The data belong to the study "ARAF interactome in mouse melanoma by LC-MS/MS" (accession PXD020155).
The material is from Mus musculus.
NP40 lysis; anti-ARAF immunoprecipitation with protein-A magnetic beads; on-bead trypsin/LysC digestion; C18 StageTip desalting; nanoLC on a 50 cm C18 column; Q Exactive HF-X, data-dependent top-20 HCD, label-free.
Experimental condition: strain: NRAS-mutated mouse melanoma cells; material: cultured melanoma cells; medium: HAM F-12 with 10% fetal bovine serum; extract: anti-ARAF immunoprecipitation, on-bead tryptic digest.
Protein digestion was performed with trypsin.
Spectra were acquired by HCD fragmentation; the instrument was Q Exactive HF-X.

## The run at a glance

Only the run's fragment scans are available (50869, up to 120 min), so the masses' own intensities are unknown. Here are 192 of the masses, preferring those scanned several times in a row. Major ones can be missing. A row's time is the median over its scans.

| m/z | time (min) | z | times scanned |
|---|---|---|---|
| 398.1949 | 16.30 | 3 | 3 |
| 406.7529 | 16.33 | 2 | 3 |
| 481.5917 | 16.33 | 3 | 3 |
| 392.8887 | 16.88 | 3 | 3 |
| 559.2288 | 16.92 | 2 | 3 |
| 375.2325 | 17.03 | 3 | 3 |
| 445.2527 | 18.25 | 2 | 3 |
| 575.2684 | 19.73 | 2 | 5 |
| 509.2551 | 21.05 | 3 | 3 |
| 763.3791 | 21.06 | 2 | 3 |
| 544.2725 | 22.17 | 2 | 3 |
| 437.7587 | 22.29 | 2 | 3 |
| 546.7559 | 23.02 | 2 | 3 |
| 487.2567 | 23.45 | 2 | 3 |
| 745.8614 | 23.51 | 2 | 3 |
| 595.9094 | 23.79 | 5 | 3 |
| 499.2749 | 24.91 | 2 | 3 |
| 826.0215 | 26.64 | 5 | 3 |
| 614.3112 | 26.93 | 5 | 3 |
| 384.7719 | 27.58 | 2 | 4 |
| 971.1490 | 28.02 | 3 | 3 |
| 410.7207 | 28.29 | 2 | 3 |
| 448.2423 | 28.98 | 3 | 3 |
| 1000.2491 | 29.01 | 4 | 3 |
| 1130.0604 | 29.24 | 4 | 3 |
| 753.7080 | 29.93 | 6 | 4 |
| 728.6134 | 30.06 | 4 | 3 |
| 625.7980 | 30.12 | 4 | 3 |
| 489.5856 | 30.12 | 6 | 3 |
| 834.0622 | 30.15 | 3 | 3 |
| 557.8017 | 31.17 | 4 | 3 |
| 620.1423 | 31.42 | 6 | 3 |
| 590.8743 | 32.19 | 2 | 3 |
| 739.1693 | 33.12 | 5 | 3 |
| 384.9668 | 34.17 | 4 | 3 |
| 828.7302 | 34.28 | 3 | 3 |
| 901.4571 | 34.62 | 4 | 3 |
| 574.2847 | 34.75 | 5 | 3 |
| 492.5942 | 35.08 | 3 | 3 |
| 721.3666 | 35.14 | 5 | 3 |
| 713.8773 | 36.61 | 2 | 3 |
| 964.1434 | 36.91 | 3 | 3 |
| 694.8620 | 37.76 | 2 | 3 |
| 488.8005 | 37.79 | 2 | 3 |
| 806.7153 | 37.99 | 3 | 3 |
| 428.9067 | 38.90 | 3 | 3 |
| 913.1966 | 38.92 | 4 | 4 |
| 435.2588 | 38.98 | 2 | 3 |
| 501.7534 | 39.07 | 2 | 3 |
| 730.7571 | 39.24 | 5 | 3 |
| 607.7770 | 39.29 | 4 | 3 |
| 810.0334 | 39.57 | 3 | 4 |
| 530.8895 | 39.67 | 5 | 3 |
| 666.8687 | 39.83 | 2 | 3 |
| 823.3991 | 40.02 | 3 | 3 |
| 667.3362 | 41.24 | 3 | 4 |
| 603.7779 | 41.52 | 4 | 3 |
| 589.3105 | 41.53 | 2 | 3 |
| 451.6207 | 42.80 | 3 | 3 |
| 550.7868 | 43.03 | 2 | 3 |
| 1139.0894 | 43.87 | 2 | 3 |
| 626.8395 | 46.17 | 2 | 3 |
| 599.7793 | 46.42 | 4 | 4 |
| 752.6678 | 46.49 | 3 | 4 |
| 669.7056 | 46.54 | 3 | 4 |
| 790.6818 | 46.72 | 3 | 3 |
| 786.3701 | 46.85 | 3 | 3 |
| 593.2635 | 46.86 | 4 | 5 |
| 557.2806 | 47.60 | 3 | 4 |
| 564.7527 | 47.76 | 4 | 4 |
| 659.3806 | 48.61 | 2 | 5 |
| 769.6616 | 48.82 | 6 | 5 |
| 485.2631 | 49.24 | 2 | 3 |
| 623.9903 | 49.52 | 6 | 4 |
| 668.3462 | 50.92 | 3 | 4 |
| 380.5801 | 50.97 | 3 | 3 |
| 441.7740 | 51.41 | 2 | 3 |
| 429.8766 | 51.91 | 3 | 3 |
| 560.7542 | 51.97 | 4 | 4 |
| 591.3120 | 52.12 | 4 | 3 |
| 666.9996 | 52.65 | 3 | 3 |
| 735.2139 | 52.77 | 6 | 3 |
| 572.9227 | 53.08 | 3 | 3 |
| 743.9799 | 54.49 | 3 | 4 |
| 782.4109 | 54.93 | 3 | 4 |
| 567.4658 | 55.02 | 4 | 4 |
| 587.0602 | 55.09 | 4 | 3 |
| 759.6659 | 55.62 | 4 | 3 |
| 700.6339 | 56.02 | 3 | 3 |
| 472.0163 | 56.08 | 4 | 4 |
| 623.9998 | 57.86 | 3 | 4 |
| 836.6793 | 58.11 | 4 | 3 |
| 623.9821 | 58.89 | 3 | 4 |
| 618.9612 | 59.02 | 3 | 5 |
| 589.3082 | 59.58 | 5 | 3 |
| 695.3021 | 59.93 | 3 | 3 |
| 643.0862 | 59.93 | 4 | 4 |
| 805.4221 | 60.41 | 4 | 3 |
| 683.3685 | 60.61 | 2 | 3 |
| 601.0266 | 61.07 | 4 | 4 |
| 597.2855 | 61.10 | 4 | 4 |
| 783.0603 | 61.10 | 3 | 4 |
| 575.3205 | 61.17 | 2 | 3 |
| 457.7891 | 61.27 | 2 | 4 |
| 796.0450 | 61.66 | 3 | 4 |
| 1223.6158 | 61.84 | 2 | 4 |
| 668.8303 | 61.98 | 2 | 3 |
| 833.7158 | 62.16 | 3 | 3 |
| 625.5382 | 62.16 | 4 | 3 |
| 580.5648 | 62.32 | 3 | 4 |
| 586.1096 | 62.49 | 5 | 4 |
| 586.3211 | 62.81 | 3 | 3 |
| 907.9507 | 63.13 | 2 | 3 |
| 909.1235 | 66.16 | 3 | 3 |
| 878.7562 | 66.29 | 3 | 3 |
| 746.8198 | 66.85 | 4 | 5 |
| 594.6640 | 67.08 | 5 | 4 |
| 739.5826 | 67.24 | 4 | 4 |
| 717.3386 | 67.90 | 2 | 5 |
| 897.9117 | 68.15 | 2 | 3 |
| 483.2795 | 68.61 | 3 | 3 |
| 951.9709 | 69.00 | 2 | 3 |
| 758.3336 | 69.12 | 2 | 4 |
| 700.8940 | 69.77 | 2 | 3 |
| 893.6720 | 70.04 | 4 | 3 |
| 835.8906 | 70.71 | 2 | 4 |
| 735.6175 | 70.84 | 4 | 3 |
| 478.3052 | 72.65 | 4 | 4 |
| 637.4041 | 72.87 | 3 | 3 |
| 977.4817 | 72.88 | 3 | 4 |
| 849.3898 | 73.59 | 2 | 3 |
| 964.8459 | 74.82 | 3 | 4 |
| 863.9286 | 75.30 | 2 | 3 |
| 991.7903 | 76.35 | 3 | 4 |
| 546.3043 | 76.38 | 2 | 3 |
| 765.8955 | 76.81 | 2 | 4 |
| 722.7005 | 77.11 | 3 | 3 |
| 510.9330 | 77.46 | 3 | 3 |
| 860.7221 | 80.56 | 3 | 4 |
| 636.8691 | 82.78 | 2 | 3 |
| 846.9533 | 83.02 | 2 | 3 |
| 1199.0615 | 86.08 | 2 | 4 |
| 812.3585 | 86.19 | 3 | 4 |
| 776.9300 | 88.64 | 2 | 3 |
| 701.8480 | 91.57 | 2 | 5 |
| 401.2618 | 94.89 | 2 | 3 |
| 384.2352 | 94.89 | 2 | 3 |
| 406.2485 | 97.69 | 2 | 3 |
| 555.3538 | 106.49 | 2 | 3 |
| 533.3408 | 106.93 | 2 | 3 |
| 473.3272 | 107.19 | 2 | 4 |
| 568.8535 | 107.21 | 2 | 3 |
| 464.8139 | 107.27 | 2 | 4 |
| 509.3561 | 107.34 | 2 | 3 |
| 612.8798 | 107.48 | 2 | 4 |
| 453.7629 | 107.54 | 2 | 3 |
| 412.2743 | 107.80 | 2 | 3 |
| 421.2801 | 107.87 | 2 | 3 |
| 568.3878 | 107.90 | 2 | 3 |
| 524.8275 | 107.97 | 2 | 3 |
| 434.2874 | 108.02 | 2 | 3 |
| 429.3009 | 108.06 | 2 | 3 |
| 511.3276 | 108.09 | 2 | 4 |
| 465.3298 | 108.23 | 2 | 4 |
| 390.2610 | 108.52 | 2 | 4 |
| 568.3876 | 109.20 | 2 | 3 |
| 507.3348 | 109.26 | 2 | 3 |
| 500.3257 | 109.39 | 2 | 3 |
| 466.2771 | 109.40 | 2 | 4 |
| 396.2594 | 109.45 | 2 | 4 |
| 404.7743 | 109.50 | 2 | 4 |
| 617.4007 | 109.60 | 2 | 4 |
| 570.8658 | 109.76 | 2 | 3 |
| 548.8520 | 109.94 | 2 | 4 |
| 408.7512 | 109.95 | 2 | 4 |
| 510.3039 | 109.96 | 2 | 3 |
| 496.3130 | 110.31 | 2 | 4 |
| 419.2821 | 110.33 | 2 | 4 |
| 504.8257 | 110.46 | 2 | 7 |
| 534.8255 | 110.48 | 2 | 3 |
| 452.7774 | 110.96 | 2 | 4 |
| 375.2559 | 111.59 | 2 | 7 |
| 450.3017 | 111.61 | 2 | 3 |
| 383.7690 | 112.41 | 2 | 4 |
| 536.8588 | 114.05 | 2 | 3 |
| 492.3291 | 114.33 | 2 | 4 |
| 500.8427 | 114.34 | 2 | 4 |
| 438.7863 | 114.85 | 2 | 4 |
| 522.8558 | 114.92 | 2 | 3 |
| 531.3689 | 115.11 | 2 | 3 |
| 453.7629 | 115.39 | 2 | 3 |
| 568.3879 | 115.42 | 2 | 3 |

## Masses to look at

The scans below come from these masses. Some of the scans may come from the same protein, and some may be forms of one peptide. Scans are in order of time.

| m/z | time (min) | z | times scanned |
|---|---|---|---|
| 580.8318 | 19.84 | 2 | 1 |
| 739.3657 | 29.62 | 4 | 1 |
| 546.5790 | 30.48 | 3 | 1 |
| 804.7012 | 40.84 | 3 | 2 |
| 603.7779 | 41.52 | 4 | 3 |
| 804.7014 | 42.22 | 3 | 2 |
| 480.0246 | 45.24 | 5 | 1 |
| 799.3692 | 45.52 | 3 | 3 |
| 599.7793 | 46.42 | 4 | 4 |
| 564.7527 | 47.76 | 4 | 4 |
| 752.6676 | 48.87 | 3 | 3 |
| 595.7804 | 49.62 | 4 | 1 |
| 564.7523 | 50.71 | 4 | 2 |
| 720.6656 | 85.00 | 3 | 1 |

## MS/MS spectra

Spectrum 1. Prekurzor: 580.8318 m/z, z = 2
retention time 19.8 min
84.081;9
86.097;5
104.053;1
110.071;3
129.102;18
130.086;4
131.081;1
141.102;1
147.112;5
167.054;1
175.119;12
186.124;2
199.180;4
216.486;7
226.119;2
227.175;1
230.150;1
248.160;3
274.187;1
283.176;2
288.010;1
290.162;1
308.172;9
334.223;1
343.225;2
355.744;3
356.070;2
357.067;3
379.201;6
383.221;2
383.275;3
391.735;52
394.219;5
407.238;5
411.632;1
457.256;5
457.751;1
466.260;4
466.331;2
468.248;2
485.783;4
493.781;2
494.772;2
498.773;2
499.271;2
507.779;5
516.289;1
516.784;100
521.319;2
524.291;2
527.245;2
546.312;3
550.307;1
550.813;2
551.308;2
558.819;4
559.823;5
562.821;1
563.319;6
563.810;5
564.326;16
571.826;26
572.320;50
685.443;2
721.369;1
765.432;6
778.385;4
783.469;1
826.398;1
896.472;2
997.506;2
Peak annotations: 84.081 -> imm K-NH3; 86.097 -> imm L/I; 104.053 -> imm M; 129.102 -> y1-H2O+; 130.086 -> y1-NH3+; 147.112 -> y1+; 199.180 -> a2+; 227.175 -> b2+; 230.150 -> y2-H2O+; 248.160 -> y2+; 334.223 -> b6++; 379.201 -> y3+; 383.221 -> b7-NH3++; 383.275 -> b3+; 391.735 -> b7++; 457.256 -> b8++; 498.773 -> b9-H2O++; 499.271 -> b9-NH3++; 507.779 -> b9++; 524.291 -> y9++; 571.826 -> p-H2O++; 572.320 -> p-NH3++; 721.369 -> y6+; 765.432 -> b7-NH3+; 778.385 -> y7+; 896.472 -> b8-NH3+
Possible sequences:
1. ILRGRADMTK [99%]
From: 2-oxoglutarate dehydrogenase-like, mitochondrial (Ogdhl, B2RXT3)

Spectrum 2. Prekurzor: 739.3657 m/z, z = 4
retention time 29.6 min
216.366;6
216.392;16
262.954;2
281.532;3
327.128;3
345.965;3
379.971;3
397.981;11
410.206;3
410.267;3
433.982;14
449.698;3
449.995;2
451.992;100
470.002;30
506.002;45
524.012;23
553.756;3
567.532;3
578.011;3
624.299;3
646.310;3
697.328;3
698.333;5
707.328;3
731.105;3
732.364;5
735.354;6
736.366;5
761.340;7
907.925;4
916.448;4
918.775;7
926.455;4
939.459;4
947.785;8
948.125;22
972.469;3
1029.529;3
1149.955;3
Peak annotations: 449.698 -> y7++; 624.299 -> y10++; 646.310 -> y5+; 761.340 -> y6+; 918.775 -> y23+++; 947.785 -> y24+++; 948.125 -> y24+++ isotope; 972.469 -> b17++
Possible sequences:
1. LSGQDVERGTFSHRHHVLHDQEVDR [90%]
From: 2-oxoglutarate dehydrogenase-like, mitochondrial (Ogdhl, B2RXT3)

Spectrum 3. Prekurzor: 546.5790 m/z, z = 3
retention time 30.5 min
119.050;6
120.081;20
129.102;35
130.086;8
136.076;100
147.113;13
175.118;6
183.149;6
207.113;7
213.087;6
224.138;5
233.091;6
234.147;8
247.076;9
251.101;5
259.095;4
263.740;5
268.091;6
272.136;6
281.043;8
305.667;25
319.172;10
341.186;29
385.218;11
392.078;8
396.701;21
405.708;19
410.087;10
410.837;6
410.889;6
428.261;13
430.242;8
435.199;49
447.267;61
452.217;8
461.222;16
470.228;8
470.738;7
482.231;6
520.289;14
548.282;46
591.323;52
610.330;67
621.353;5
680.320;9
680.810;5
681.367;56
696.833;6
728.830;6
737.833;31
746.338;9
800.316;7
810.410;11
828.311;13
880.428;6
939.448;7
Peak annotations: 129.102 -> y1-H2O+; 130.086 -> y1-NH3+; 136.076 -> imm Y; 147.113 -> y1+; 224.138 -> y4++; 234.147 -> y2+; 251.101 -> a2+; 272.136 -> internal-DR; 281.043 -> internal-C(triox)E; 305.667 -> y5++; 341.186 -> y6++; 385.218 -> internal-DRI; 392.078 -> internal-C(triox)EE-H2O; 396.701 -> y7-H2O++; 405.708 -> y7++; 410.087 -> internal-C(triox)EE; 430.242 -> y4-NH3+; 435.199 -> b3+; 447.267 -> y4+; 461.222 -> y8-H2O++; 470.228 -> y8++; 520.289 -> a4+; 548.282 -> b4+; 610.330 -> y5+; 680.320 -> y11++; 681.367 -> y6+; 728.830 -> y12-H2O++; 737.833 -> y12++; 810.410 -> y7+; 828.311 -> b6+; 939.448 -> y8+
Possible sequences:
1. YDRIC(triox)EEAYGRSK [90%]
From: 2-oxoglutarate dehydrogenase-like, mitochondrial (Ogdhl, B2RXT3)

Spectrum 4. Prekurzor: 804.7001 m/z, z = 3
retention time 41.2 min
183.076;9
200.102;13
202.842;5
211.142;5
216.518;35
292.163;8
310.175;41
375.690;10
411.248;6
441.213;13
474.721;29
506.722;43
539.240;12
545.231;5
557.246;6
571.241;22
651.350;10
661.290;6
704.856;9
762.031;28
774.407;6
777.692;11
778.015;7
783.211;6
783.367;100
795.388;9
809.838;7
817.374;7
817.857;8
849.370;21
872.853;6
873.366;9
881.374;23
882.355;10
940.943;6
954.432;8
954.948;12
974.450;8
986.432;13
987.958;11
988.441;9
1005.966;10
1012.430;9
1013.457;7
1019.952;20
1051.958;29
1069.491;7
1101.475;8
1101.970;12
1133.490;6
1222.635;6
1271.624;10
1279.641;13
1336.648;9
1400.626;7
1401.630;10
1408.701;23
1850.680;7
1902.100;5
Peak annotations: 292.163 -> y2-H2O+; 310.175 -> y2+; 375.690 -> b6++; 441.213 -> y3+; 506.722 -> b8++; 571.241 -> b9++; 651.350 -> y5+; 783.367 -> p-CH4SO+++; 872.853 -> b14-NH3++; 881.374 -> b14++; 986.432 -> b16++; 1012.430 -> b8+; 1051.958 -> b17++; 1133.490 -> b18++; 1271.624 -> y10+; 1336.648 -> y11-CH4SO+
Possible sequences:
1. RRGHNEM(ox)DEPM(ox)FTQPLMYK [90%]
From: 2-oxoglutarate dehydrogenase-like, mitochondrial (Ogdhl, B2RXT3)

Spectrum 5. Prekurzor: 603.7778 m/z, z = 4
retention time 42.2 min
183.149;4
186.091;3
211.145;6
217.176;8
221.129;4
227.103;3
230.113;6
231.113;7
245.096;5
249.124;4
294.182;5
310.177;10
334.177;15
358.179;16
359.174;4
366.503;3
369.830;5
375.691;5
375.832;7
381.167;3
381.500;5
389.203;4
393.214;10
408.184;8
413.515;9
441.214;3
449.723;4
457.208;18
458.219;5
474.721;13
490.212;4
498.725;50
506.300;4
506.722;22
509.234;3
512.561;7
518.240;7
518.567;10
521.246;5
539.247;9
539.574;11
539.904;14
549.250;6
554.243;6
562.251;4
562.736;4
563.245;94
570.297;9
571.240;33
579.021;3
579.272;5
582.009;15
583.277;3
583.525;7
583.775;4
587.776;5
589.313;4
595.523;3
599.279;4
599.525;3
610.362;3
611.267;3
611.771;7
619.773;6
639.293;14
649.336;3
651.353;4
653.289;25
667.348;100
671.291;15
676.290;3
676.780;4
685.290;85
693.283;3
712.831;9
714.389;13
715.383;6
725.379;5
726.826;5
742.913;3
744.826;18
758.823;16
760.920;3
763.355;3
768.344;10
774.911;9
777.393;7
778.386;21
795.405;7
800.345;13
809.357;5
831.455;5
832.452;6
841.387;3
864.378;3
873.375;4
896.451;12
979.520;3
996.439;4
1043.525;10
Peak annotations: 183.149 -> internal-PL-CO; 211.145 -> internal-PL; 221.129 -> internal-FT-CO; 227.103 -> internal-EP; 230.113 -> internal-TQ; 231.113 -> internal-FT-H2O; 245.096 -> internal-PM(ox); 249.124 -> internal-FT; 310.177 -> y2+; 334.177 -> y5++; 358.179 -> internal-PLM(ox); 375.691 -> b6++; 375.832 -> b9+++; 393.214 -> y3-CH4SO+; 408.184 -> b10+++; 441.214 -> b7++; 457.208 -> y3+; 490.212 -> b8-NH3++; 498.725 -> b8++; 506.300 -> y4-CH4SO+; 521.246 -> internal-PLM(ox)Y; 539.904 -> b13+++; 554.243 -> b9-H2O++; 563.245 -> b9++; 570.297 -> y4+; 587.776 -> p-CH4SO++++; 599.279 -> p-H2O++++; 599.525 -> p-NH3++++; 611.771 -> b10++; 667.348 -> y5+; 676.290 -> b11-H2O++; 676.780 -> b11-NH3++; 685.290 -> b11++; 758.823 -> b12++; 778.386 -> y6-NH3+; 795.405 -> y6+; 800.345 -> b13-H2O++; 809.357 -> b13++; 832.452 -> y7-CH4SO+; 864.378 -> b7-NH3+; 873.375 -> b14++; 896.451 -> y7+; 979.520 -> y8-CH4SO+; 996.439 -> b8+; 1043.525 -> y8+
Possible sequences:
1. RRGHNEMDEPM(ox)FTQPLM(ox)YK [98%]
From: 2-oxoglutarate dehydrogenase-like, mitochondrial (Ogdhl, B2RXT3)

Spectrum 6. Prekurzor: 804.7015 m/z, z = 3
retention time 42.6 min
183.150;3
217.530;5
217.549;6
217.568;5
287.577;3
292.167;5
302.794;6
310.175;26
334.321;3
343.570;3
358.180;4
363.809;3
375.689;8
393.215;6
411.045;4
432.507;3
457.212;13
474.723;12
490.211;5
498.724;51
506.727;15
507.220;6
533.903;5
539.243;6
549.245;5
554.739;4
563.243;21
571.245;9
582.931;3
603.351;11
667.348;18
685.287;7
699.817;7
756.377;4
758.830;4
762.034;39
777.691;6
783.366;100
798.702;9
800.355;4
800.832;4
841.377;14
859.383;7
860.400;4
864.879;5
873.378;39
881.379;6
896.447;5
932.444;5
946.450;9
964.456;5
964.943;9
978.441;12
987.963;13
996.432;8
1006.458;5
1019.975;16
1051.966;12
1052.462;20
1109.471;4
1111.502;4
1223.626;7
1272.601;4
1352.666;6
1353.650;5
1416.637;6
The same neutral mass as scan 5, at another charge and at about the same time. The peaks in common include that scan's b9++, b11++, b12++, b14++, y2+, y3+, y5+ and y7+.
Peak annotations: 310.175 -> y2+; 358.180 -> internal-PLM(ox); 375.689 -> b6++; 457.212 -> y3+; 490.211 -> b8-NH3++; 498.724 -> b8++; 554.739 -> b9-NH3++; 563.243 -> b9++; 603.351 -> y5-CH4SO+; 667.348 -> y5+; 685.287 -> b11++; 699.817 -> y11-H2O++; 758.830 -> b12++; 783.366 -> p-CH4SO+++; 798.702 -> p-H2O+++; 800.355 -> b13-H2O++; 800.832 -> b13-NH3++; 864.879 -> b14-NH3++; 873.378 -> b14++; 896.447 -> y7+; 978.441 -> b16++; 996.432 -> b8+; 1051.966 -> b17++; 1052.462 -> b17++ isotope; 1416.637 -> y11+
Possible sequences:
1. RRGHNEMDEPM(ox)FTQPLM(ox)YK [90%]
From: 2-oxoglutarate dehydrogenase-like, mitochondrial (Ogdhl, B2RXT3)

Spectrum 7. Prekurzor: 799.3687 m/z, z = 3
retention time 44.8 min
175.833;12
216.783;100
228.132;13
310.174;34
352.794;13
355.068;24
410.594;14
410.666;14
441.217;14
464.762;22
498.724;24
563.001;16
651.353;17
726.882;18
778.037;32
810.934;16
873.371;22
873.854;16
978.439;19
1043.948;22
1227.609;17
Relative to scan 4, the neutral mass is about 15.99 Da lighter. The peaks in common include scan 4's y2+, y3+ and y5+. Moved by the same mass, divided by the ion's charge: that scan's b8++ to 498.724, b14++ to 873.371, b16++ to 978.439, b17++ to 1043.948.
Peak annotations: 310.174 -> y2+; 441.217 -> y3+; 498.724 -> b8++; 651.353 -> y5+; 778.037 -> p-CH4SO+++; 873.371 -> b14++; 978.439 -> b16++; 1043.948 -> b17++
Possible sequences:
1. RRGHNEMDEPM(ox)FTQPLMYK [55%]
2. RRGHNEM(ox)DEPMFTQPLMYK [5%]
From: 2-oxoglutarate dehydrogenase-like, mitochondrial (Ogdhl, B2RXT3), if the peptide is right

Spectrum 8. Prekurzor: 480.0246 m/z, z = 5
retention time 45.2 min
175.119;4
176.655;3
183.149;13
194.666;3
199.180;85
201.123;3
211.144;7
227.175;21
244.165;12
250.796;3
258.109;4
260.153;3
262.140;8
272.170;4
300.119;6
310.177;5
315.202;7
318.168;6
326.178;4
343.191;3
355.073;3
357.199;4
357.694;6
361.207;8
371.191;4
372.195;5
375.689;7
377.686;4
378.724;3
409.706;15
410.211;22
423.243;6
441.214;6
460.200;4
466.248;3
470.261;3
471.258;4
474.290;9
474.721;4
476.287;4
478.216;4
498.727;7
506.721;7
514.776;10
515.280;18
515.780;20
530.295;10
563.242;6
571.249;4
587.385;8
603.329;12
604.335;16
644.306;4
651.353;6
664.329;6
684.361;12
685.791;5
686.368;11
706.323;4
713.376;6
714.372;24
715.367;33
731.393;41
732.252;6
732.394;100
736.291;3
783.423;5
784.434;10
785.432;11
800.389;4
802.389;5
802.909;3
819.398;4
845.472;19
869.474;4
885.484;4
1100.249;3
Relative to scan 4, the neutral mass is about 15.99 Da lighter. Recurring here: scan 4's b6++, y2+, y3+ and y5+. Shifted by that mass, divided by the ion's charge: scan 4's b8++ to 498.727, b9++ to 563.242.
Peak annotations: 250.796 -> b6+++; 310.177 -> y2+; 326.178 -> y5++; 375.689 -> b6++; 441.214 -> y3+; 498.727 -> b8++; 563.242 -> b9++; 603.329 -> b5-H2O+; 651.353 -> y5+
Possible sequences:
1. RRGHNEMDEPM(ox)FTQPLMYK [70%]
2. RRGHNEM(ox)DEPMFTQPLMYK [15%]
From: 2-oxoglutarate dehydrogenase-like, mitochondrial (Ogdhl, B2RXT3)

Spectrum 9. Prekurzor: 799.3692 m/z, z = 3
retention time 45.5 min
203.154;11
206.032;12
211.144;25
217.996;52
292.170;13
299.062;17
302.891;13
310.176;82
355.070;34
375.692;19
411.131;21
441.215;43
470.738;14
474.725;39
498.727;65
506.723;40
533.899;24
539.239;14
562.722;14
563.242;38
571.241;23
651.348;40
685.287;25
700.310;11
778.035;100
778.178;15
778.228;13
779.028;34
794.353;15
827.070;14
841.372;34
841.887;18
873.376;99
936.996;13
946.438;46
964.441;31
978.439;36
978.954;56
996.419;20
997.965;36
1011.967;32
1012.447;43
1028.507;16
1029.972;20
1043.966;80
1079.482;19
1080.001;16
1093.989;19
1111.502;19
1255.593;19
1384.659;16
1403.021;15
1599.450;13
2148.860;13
Compared with scan 4, the neutral mass is about 15.99 Da lighter. Shared peaks include scan 4's b6++, b8+, b8++, b9++, y2+, y3+ and y5+. Moved by the same mass, divided by the ion's charge: that scan's b14++ to 873.376, b16++ to 978.439, b17++ to 1043.966.
Peak annotations: 310.176 -> y2+; 375.692 -> b6++; 441.215 -> y3+; 506.723 -> b8++; 562.722 -> b9-NH3++; 571.241 -> b9++; 651.348 -> y5+; 685.287 -> b11++; 778.035 -> p-CH4SO+++; 873.376 -> b14++; 978.439 -> b16++; 1012.447 -> b8+; 1043.966 -> b17++; 1111.502 -> y18-H2O++; 1384.659 -> y11+
Possible sequences:
1. RRGHNEM(ox)DEPMFTQPLMYK [65%]
2. RRGHNEMDEPM(ox)FTQPLMYK [25%]
From: 2-oxoglutarate dehydrogenase-like, mitochondrial (Ogdhl, B2RXT3)

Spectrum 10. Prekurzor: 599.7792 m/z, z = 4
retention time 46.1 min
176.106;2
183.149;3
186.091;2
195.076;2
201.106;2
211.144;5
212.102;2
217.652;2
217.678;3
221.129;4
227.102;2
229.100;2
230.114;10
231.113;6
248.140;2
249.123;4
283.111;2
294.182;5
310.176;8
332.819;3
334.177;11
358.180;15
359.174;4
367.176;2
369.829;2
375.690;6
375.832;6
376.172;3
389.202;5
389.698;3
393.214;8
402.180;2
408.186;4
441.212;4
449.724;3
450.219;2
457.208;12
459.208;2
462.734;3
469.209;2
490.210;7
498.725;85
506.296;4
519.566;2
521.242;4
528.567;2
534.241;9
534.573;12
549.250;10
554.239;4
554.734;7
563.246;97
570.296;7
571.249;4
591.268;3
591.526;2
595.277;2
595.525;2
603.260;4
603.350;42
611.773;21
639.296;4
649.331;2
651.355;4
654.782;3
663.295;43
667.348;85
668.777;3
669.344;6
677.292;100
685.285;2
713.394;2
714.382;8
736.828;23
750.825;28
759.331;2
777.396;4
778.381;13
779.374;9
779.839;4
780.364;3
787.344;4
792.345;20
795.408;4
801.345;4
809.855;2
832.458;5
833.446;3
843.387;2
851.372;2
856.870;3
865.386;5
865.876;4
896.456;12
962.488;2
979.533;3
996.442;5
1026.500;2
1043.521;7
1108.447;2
Relative to scan 4, this peptide measures about 15.99 Da lighter. Recurring here: scan 4's b6++ and y2+. Moved by the same mass, divided by the ion's charge: that scan's b8+ to 996.442, b8++ to 498.725, b9++ to 563.246.
Peak annotations: 183.149 -> internal-PL-CO; 201.106 -> internal-PM-CO; 211.144 -> internal-PL; 212.102 -> internal-TQ-H2O; 221.129 -> internal-FT-CO; 227.102 -> internal-EP; 229.100 -> internal-PM; 230.114 -> internal-TQ; 231.113 -> internal-FT-H2O; 249.123 -> internal-FT; 310.176 -> y2+; 332.819 -> b8+++; 334.177 -> y5++; 358.180 -> internal-PLM(ox); 367.176 -> b6-NH3++; 375.690 -> b6++; 375.832 -> b9+++; 376.172 -> internal-PMF; 389.698 -> y6-NH3++; 393.214 -> y3-CH4SO+; 408.186 -> b10+++; 441.212 -> b7++; 457.208 -> y3+; 490.210 -> b8-NH3++; 498.725 -> b8++; 506.296 -> y4-CH4SO+; 521.242 -> internal-PLM(ox)Y; 534.573 -> b13+++; 554.239 -> b9-H2O++; 554.734 -> b9-NH3++; 563.246 -> b9++; 570.296 -> y4+; 595.277 -> p-H2O++++; 595.525 -> p-NH3++++; 603.260 -> b10-NH3++; 603.350 -> y5-CH4SO+; 611.773 -> b10++; 667.348 -> y5+; 668.777 -> b11-NH3++; 677.292 -> b11++; 750.825 -> b12++; 778.381 -> y6-NH3+; 792.345 -> b13-H2O++; 795.408 -> y6+; 801.345 -> b13++; 832.458 -> y7-CH4SO+; 856.870 -> b14-NH3++; 865.386 -> b14++; 896.456 -> y7+; 996.442 -> b8+; 1026.500 -> y8-NH3+; 1043.521 -> y8+; 1108.447 -> b9-NH3+
Possible sequences:
1. RRGHNEMDEPMFTQPLM(ox)YK [99%]
From: 2-oxoglutarate dehydrogenase-like, mitochondrial (Ogdhl, B2RXT3)

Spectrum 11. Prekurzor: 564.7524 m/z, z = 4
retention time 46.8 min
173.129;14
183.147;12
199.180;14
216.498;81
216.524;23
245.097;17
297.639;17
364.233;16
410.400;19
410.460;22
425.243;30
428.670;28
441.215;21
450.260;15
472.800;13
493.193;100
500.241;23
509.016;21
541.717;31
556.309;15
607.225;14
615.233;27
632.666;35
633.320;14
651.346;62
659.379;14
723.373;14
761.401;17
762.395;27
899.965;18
Compared with scan 10, the neutral mass is about 140.11 Da lighter. Shifted by that mass, divided by the ion's charge: that scan's b8++ to 428.670 (b7++ here), b9++ to 493.193 (b8++ here), b10++ to 541.717 (b9++ here).
Peak annotations: 245.097 -> internal-PM(ox); 297.639 -> b5++; 428.670 -> b7++; 441.215 -> y3+; 493.193 -> b8++; 541.717 -> b9++; 615.233 -> b10++; 651.346 -> y5+
Possible sequences:
1. RGHNEM(ox)DEPM(ox)FTQPLMYK [90%]
From: 2-oxoglutarate dehydrogenase-like, mitochondrial (Ogdhl, B2RXT3)

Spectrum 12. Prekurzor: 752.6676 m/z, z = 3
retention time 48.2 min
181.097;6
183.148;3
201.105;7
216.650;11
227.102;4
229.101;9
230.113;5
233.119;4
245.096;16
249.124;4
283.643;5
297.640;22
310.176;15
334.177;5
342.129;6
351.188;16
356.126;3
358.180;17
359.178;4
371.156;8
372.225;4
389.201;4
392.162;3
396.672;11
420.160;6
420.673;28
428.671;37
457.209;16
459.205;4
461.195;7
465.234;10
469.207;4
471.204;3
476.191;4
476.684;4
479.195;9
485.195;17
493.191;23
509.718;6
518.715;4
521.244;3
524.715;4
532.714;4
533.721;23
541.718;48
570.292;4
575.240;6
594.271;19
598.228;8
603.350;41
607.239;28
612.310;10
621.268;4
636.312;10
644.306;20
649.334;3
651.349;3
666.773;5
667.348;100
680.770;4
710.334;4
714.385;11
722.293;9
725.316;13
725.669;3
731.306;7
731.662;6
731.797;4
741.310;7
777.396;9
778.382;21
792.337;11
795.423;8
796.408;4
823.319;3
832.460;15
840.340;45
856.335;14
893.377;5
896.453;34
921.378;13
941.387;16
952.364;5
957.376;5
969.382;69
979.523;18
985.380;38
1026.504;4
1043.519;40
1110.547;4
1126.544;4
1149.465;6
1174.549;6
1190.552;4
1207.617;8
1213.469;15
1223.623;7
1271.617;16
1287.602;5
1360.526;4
Against scan 10, the neutral mass is about 140.11 Da lighter. Recurring here: scan 10's y2+, y3+, y4+, y5+, y5++, y7+ and y8+. Moved by the same mass, divided by the ion's charge: scan 10's b11++ to 607.239 (b10++ here), b12++ to 680.770 (b11++ here), b13++ to 731.306 (b12++ here).
Peak annotations: 227.102 -> internal-EP; 230.113 -> internal-TQ; 233.119 -> b4++; 245.096 -> internal-PM(ox); 249.124 -> internal-FT; 297.640 -> b5++; 310.176 -> y2+; 334.177 -> y5++; 342.129 -> internal-DEP; 351.188 -> b3+; 358.180 -> internal-PLM(ox); 392.162 -> internal-PM(ox)F; 420.673 -> b7++; 457.209 -> y3+; 465.234 -> b4+; 476.191 -> b8-H2O++; 476.684 -> b8-NH3++; 485.195 -> b8++; 521.244 -> internal-PLM(ox)Y; 524.715 -> b9-H2O++; 533.721 -> b9++; 570.292 -> y4+; 594.271 -> b5+; 598.228 -> b10-H2O++; 603.350 -> y5-CH4SO+; 607.239 -> b10++; 612.310 -> y10-CH4SO++; 621.268 -> internal-PM(ox)FTQ; 644.306 -> y10++; 667.348 -> y5+; 680.770 -> b11++; 722.293 -> b12-H2O++; 725.316 -> b6+; 731.306 -> b12++; 778.382 -> y6-NH3+; 823.319 -> b7-NH3+; 832.460 -> y7-CH4SO+; 840.340 -> b7+; 896.453 -> y7+; 941.387 -> a8+; 952.364 -> b8-NH3+; 969.382 -> b8+; 979.523 -> y8-CH4SO+; 1026.504 -> y8-NH3+; 1043.519 -> y8+; 1149.465 -> b10-CH4SO+; 1190.552 -> y9+; 1213.469 -> b10+; 1287.602 -> y10+; 1360.526 -> b11+
Possible sequences:
1. RGHNEMDEPM(ox)FTQPLM(ox)YK [60%]
2. RGHNEM(ox)DEPMFTQPLM(ox)YK [35%]
From: 2-oxoglutarate dehydrogenase-like, mitochondrial (Ogdhl, B2RXT3)

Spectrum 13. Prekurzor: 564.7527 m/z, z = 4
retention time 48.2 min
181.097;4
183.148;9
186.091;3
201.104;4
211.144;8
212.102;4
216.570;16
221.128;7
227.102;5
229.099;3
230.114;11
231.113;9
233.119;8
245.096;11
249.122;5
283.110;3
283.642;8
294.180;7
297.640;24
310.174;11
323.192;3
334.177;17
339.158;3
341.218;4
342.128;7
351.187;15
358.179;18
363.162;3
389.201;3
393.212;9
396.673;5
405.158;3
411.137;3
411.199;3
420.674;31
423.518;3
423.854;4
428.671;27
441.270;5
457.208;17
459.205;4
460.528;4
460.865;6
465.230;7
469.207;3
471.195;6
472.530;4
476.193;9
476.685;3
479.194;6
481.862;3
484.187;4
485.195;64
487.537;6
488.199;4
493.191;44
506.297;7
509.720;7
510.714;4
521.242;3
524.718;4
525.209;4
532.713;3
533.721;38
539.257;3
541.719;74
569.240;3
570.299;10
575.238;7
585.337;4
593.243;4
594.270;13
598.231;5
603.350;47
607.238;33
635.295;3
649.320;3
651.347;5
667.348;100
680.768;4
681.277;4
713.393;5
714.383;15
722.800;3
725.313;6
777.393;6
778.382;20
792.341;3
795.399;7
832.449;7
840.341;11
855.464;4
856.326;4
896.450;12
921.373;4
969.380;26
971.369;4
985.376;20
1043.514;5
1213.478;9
Against scan 10, this peptide measures about 140.11 Da lighter. The peaks in common include that scan's y2+, y3+, y4+, y5+, y5++, y6+, y7+ and y8+. Moved by the same mass, divided by the ion's charge: scan 10's b11++ to 607.238 (b10++ here), b12++ to 680.768 (b11++ here).
Peak annotations: 183.148 -> internal-PL-CO; 211.144 -> internal-PL; 212.102 -> internal-TQ-H2O; 221.128 -> internal-FT-CO; 227.102 -> internal-EP; 230.114 -> internal-TQ; 231.113 -> internal-FT-H2O; 233.119 -> b4++; 245.096 -> internal-PM(ox); 249.122 -> internal-FT; 297.640 -> b5++; 310.174 -> y2+; 323.192 -> a3+; 334.177 -> y5++; 342.128 -> internal-DEP; 351.187 -> b3+; 358.179 -> internal-PLM(ox); 363.162 -> b6++; 393.212 -> y3-CH4SO+; 405.158 -> b10+++; 420.674 -> b7++; 457.208 -> y3+; 465.230 -> b4+; 476.193 -> b8-H2O++; 476.685 -> b8-NH3++; 485.195 -> b8++; 506.297 -> y4-CH4SO+; 521.242 -> internal-PLM(ox)Y; 524.718 -> b9-H2O++; 525.209 -> b9-NH3++; 533.721 -> b9++; 570.299 -> y4+; 594.270 -> b5+; 598.231 -> b10-H2O++; 603.350 -> y5-CH4SO+; 607.238 -> b10++; 635.295 -> y10-H2O++; 667.348 -> y5+; 680.768 -> b11++; 725.313 -> b6+; 778.382 -> y6-NH3+; 795.399 -> y6+; 832.449 -> y7-CH4SO+; 840.341 -> b7+; 896.450 -> y7+; 969.380 -> b8+; 1043.514 -> y8+; 1213.478 -> b10+
Possible sequences:
1. RGHNEMDEPM(ox)FTQPLM(ox)YK [99%]
From: 2-oxoglutarate dehydrogenase-like, mitochondrial (Ogdhl, B2RXT3)

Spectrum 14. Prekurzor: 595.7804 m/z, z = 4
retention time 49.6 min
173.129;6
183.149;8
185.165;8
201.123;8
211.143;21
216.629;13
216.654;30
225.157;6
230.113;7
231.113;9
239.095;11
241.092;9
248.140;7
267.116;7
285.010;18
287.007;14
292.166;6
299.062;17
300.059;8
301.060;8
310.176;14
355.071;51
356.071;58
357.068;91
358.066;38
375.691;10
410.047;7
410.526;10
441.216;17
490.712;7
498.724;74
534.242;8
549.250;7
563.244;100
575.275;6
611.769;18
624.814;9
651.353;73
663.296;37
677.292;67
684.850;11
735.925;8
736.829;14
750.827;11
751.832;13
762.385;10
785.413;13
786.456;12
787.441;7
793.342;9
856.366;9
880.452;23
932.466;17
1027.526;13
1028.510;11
Against scan 10, the neutral mass is about 16.00 Da lighter. Recurring here: scan 10's b6++, b8++, b9++, b10++, b11++, b12++ and y2+. Shifted by that mass: scan 10's y3+ to 441.216, y5+ to 651.353, y7+ to 880.452, y8+ to 1027.526.
Peak annotations: 292.166 -> y2-H2O+; 310.176 -> y2+; 375.691 -> b6++; 441.216 -> y3+; 498.724 -> b8++; 563.244 -> b9++; 611.769 -> b10++; 651.353 -> y5+; 677.292 -> b11++; 750.827 -> b12++; 762.385 -> y6-NH3+; 856.366 -> b14-H2O++; 880.452 -> y7+; 1027.526 -> y8+
Possible sequences:
1. RRGHNEMDEPMFTQPLMYK [99%]
From: 2-oxoglutarate dehydrogenase-like, mitochondrial (Ogdhl, B2RXT3)

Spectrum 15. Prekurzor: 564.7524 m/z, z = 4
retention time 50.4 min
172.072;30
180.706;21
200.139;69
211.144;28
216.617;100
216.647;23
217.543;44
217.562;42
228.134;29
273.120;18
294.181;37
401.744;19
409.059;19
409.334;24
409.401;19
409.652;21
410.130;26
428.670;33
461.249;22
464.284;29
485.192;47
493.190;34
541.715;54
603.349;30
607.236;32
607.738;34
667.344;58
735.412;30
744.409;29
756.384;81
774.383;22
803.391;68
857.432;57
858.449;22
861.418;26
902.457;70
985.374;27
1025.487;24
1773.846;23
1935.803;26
The same precursor as scan 11, but 4 min later. A modification may sit on another residue here, which would move the fragments between the two sites. The peaks in common include that scan's b7++, b8++ and b9++.
Peak annotations: 428.670 -> b7++; 493.190 -> b8++; 541.715 -> b9++; 603.349 -> y5-CH4SO+; 607.236 -> b10++; 607.738 -> b10++ isotope; 667.344 -> y5+; 985.374 -> b8+
Possible sequences:
1. RGHNEM(ox)DEPMFTQPLM(ox)YK [90%]
From: 2-oxoglutarate dehydrogenase-like, mitochondrial (Ogdhl, B2RXT3)
Likely interfering peptide: NGTTYEGIFK (2+), giving 172.072 -> b2+; 273.120 -> b3+; 294.181 -> y2+; 464.284 -> y4+; 756.384 -> y6+; 857.432 -> y7+

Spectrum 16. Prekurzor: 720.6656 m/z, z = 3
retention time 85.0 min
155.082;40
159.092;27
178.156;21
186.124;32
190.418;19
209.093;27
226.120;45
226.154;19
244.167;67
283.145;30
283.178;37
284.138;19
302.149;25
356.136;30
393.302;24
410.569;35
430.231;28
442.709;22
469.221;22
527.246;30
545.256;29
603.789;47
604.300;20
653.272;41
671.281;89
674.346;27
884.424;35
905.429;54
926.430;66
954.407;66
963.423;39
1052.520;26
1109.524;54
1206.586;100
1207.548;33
Peak annotations: 155.082 -> internal-PG; 159.092 -> imm W; 226.154 -> y2-H2O+; 244.167 -> y2+; 284.138 -> internal-PW; 302.149 -> internal-PGF; 356.136 -> b2+; 430.231 -> y4+; 469.221 -> b3+; 527.246 -> y5-H2O+; 545.256 -> y5+; 603.789 -> y11++; 653.272 -> b5-H2O+; 671.281 -> b5+; 905.429 -> y8+; 954.407 -> b7+; 1052.520 -> y9+; 1109.524 -> y10+; 1206.586 -> y11+
Possible sequences:
1. HW(diox)LDSPWPGFFNVDGEPK [90%]
From: 2-oxoglutarate dehydrogenase-like, mitochondrial (Ogdhl, B2RXT3)

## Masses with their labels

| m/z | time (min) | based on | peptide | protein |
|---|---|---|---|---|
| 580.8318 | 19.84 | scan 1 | ILRGRADMTK | Ogdhl |
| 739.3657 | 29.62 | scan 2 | LSGQDVERGTFSHRHHVLHDQEVDR | Ogdhl |
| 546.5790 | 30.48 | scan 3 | YDRIC(triox)EEAYGRSK | Ogdhl |
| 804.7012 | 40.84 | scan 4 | RRGHNEM(ox)DEPM(ox)FTQPLMYK | Ogdhl |
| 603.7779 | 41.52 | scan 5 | RRGHNEMDEPM(ox)FTQPLM(ox)YK | Ogdhl |
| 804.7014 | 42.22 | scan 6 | RRGHNEMDEPM(ox)FTQPLM(ox)YK | Ogdhl |
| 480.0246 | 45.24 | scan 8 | RRGHNEMDEPM(ox)FTQPLMYK (site uncertain) | Ogdhl |
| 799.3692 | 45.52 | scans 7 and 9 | RRGHNEM(ox)DEPMFTQPLMYK (site uncertain) | Ogdhl |
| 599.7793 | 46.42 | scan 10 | RRGHNEMDEPMFTQPLM(ox)YK | Ogdhl |
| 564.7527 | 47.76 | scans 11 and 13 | RGHNEMDEPM(ox)FTQPLM(ox)YK | Ogdhl |
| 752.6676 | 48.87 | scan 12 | RGHNEMDEPM(ox)FTQPLM(ox)YK (site uncertain) | Ogdhl |
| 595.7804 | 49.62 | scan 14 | RRGHNEMDEPMFTQPLMYK | Ogdhl |
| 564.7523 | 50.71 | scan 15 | RGHNEM(ox)DEPMFTQPLM(ox)YK | Ogdhl |
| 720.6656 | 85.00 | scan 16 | HW(diox)LDSPWPGFFNVDGEPK | Ogdhl |

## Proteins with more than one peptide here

- Scans 1, 2, 3, 4, 5, 6, 8, 9, 10, 11, 12, 13, 14, 15 and 16: 6 peptides of 2-oxoglutarate dehydrogenase-like, mitochondrial (Ogdhl, B2RXT3). These scans cover residues 497-515, 549-561, 570-587, 625-634 and 660-684 of its 1010 residues. Scan 7 may belong here too.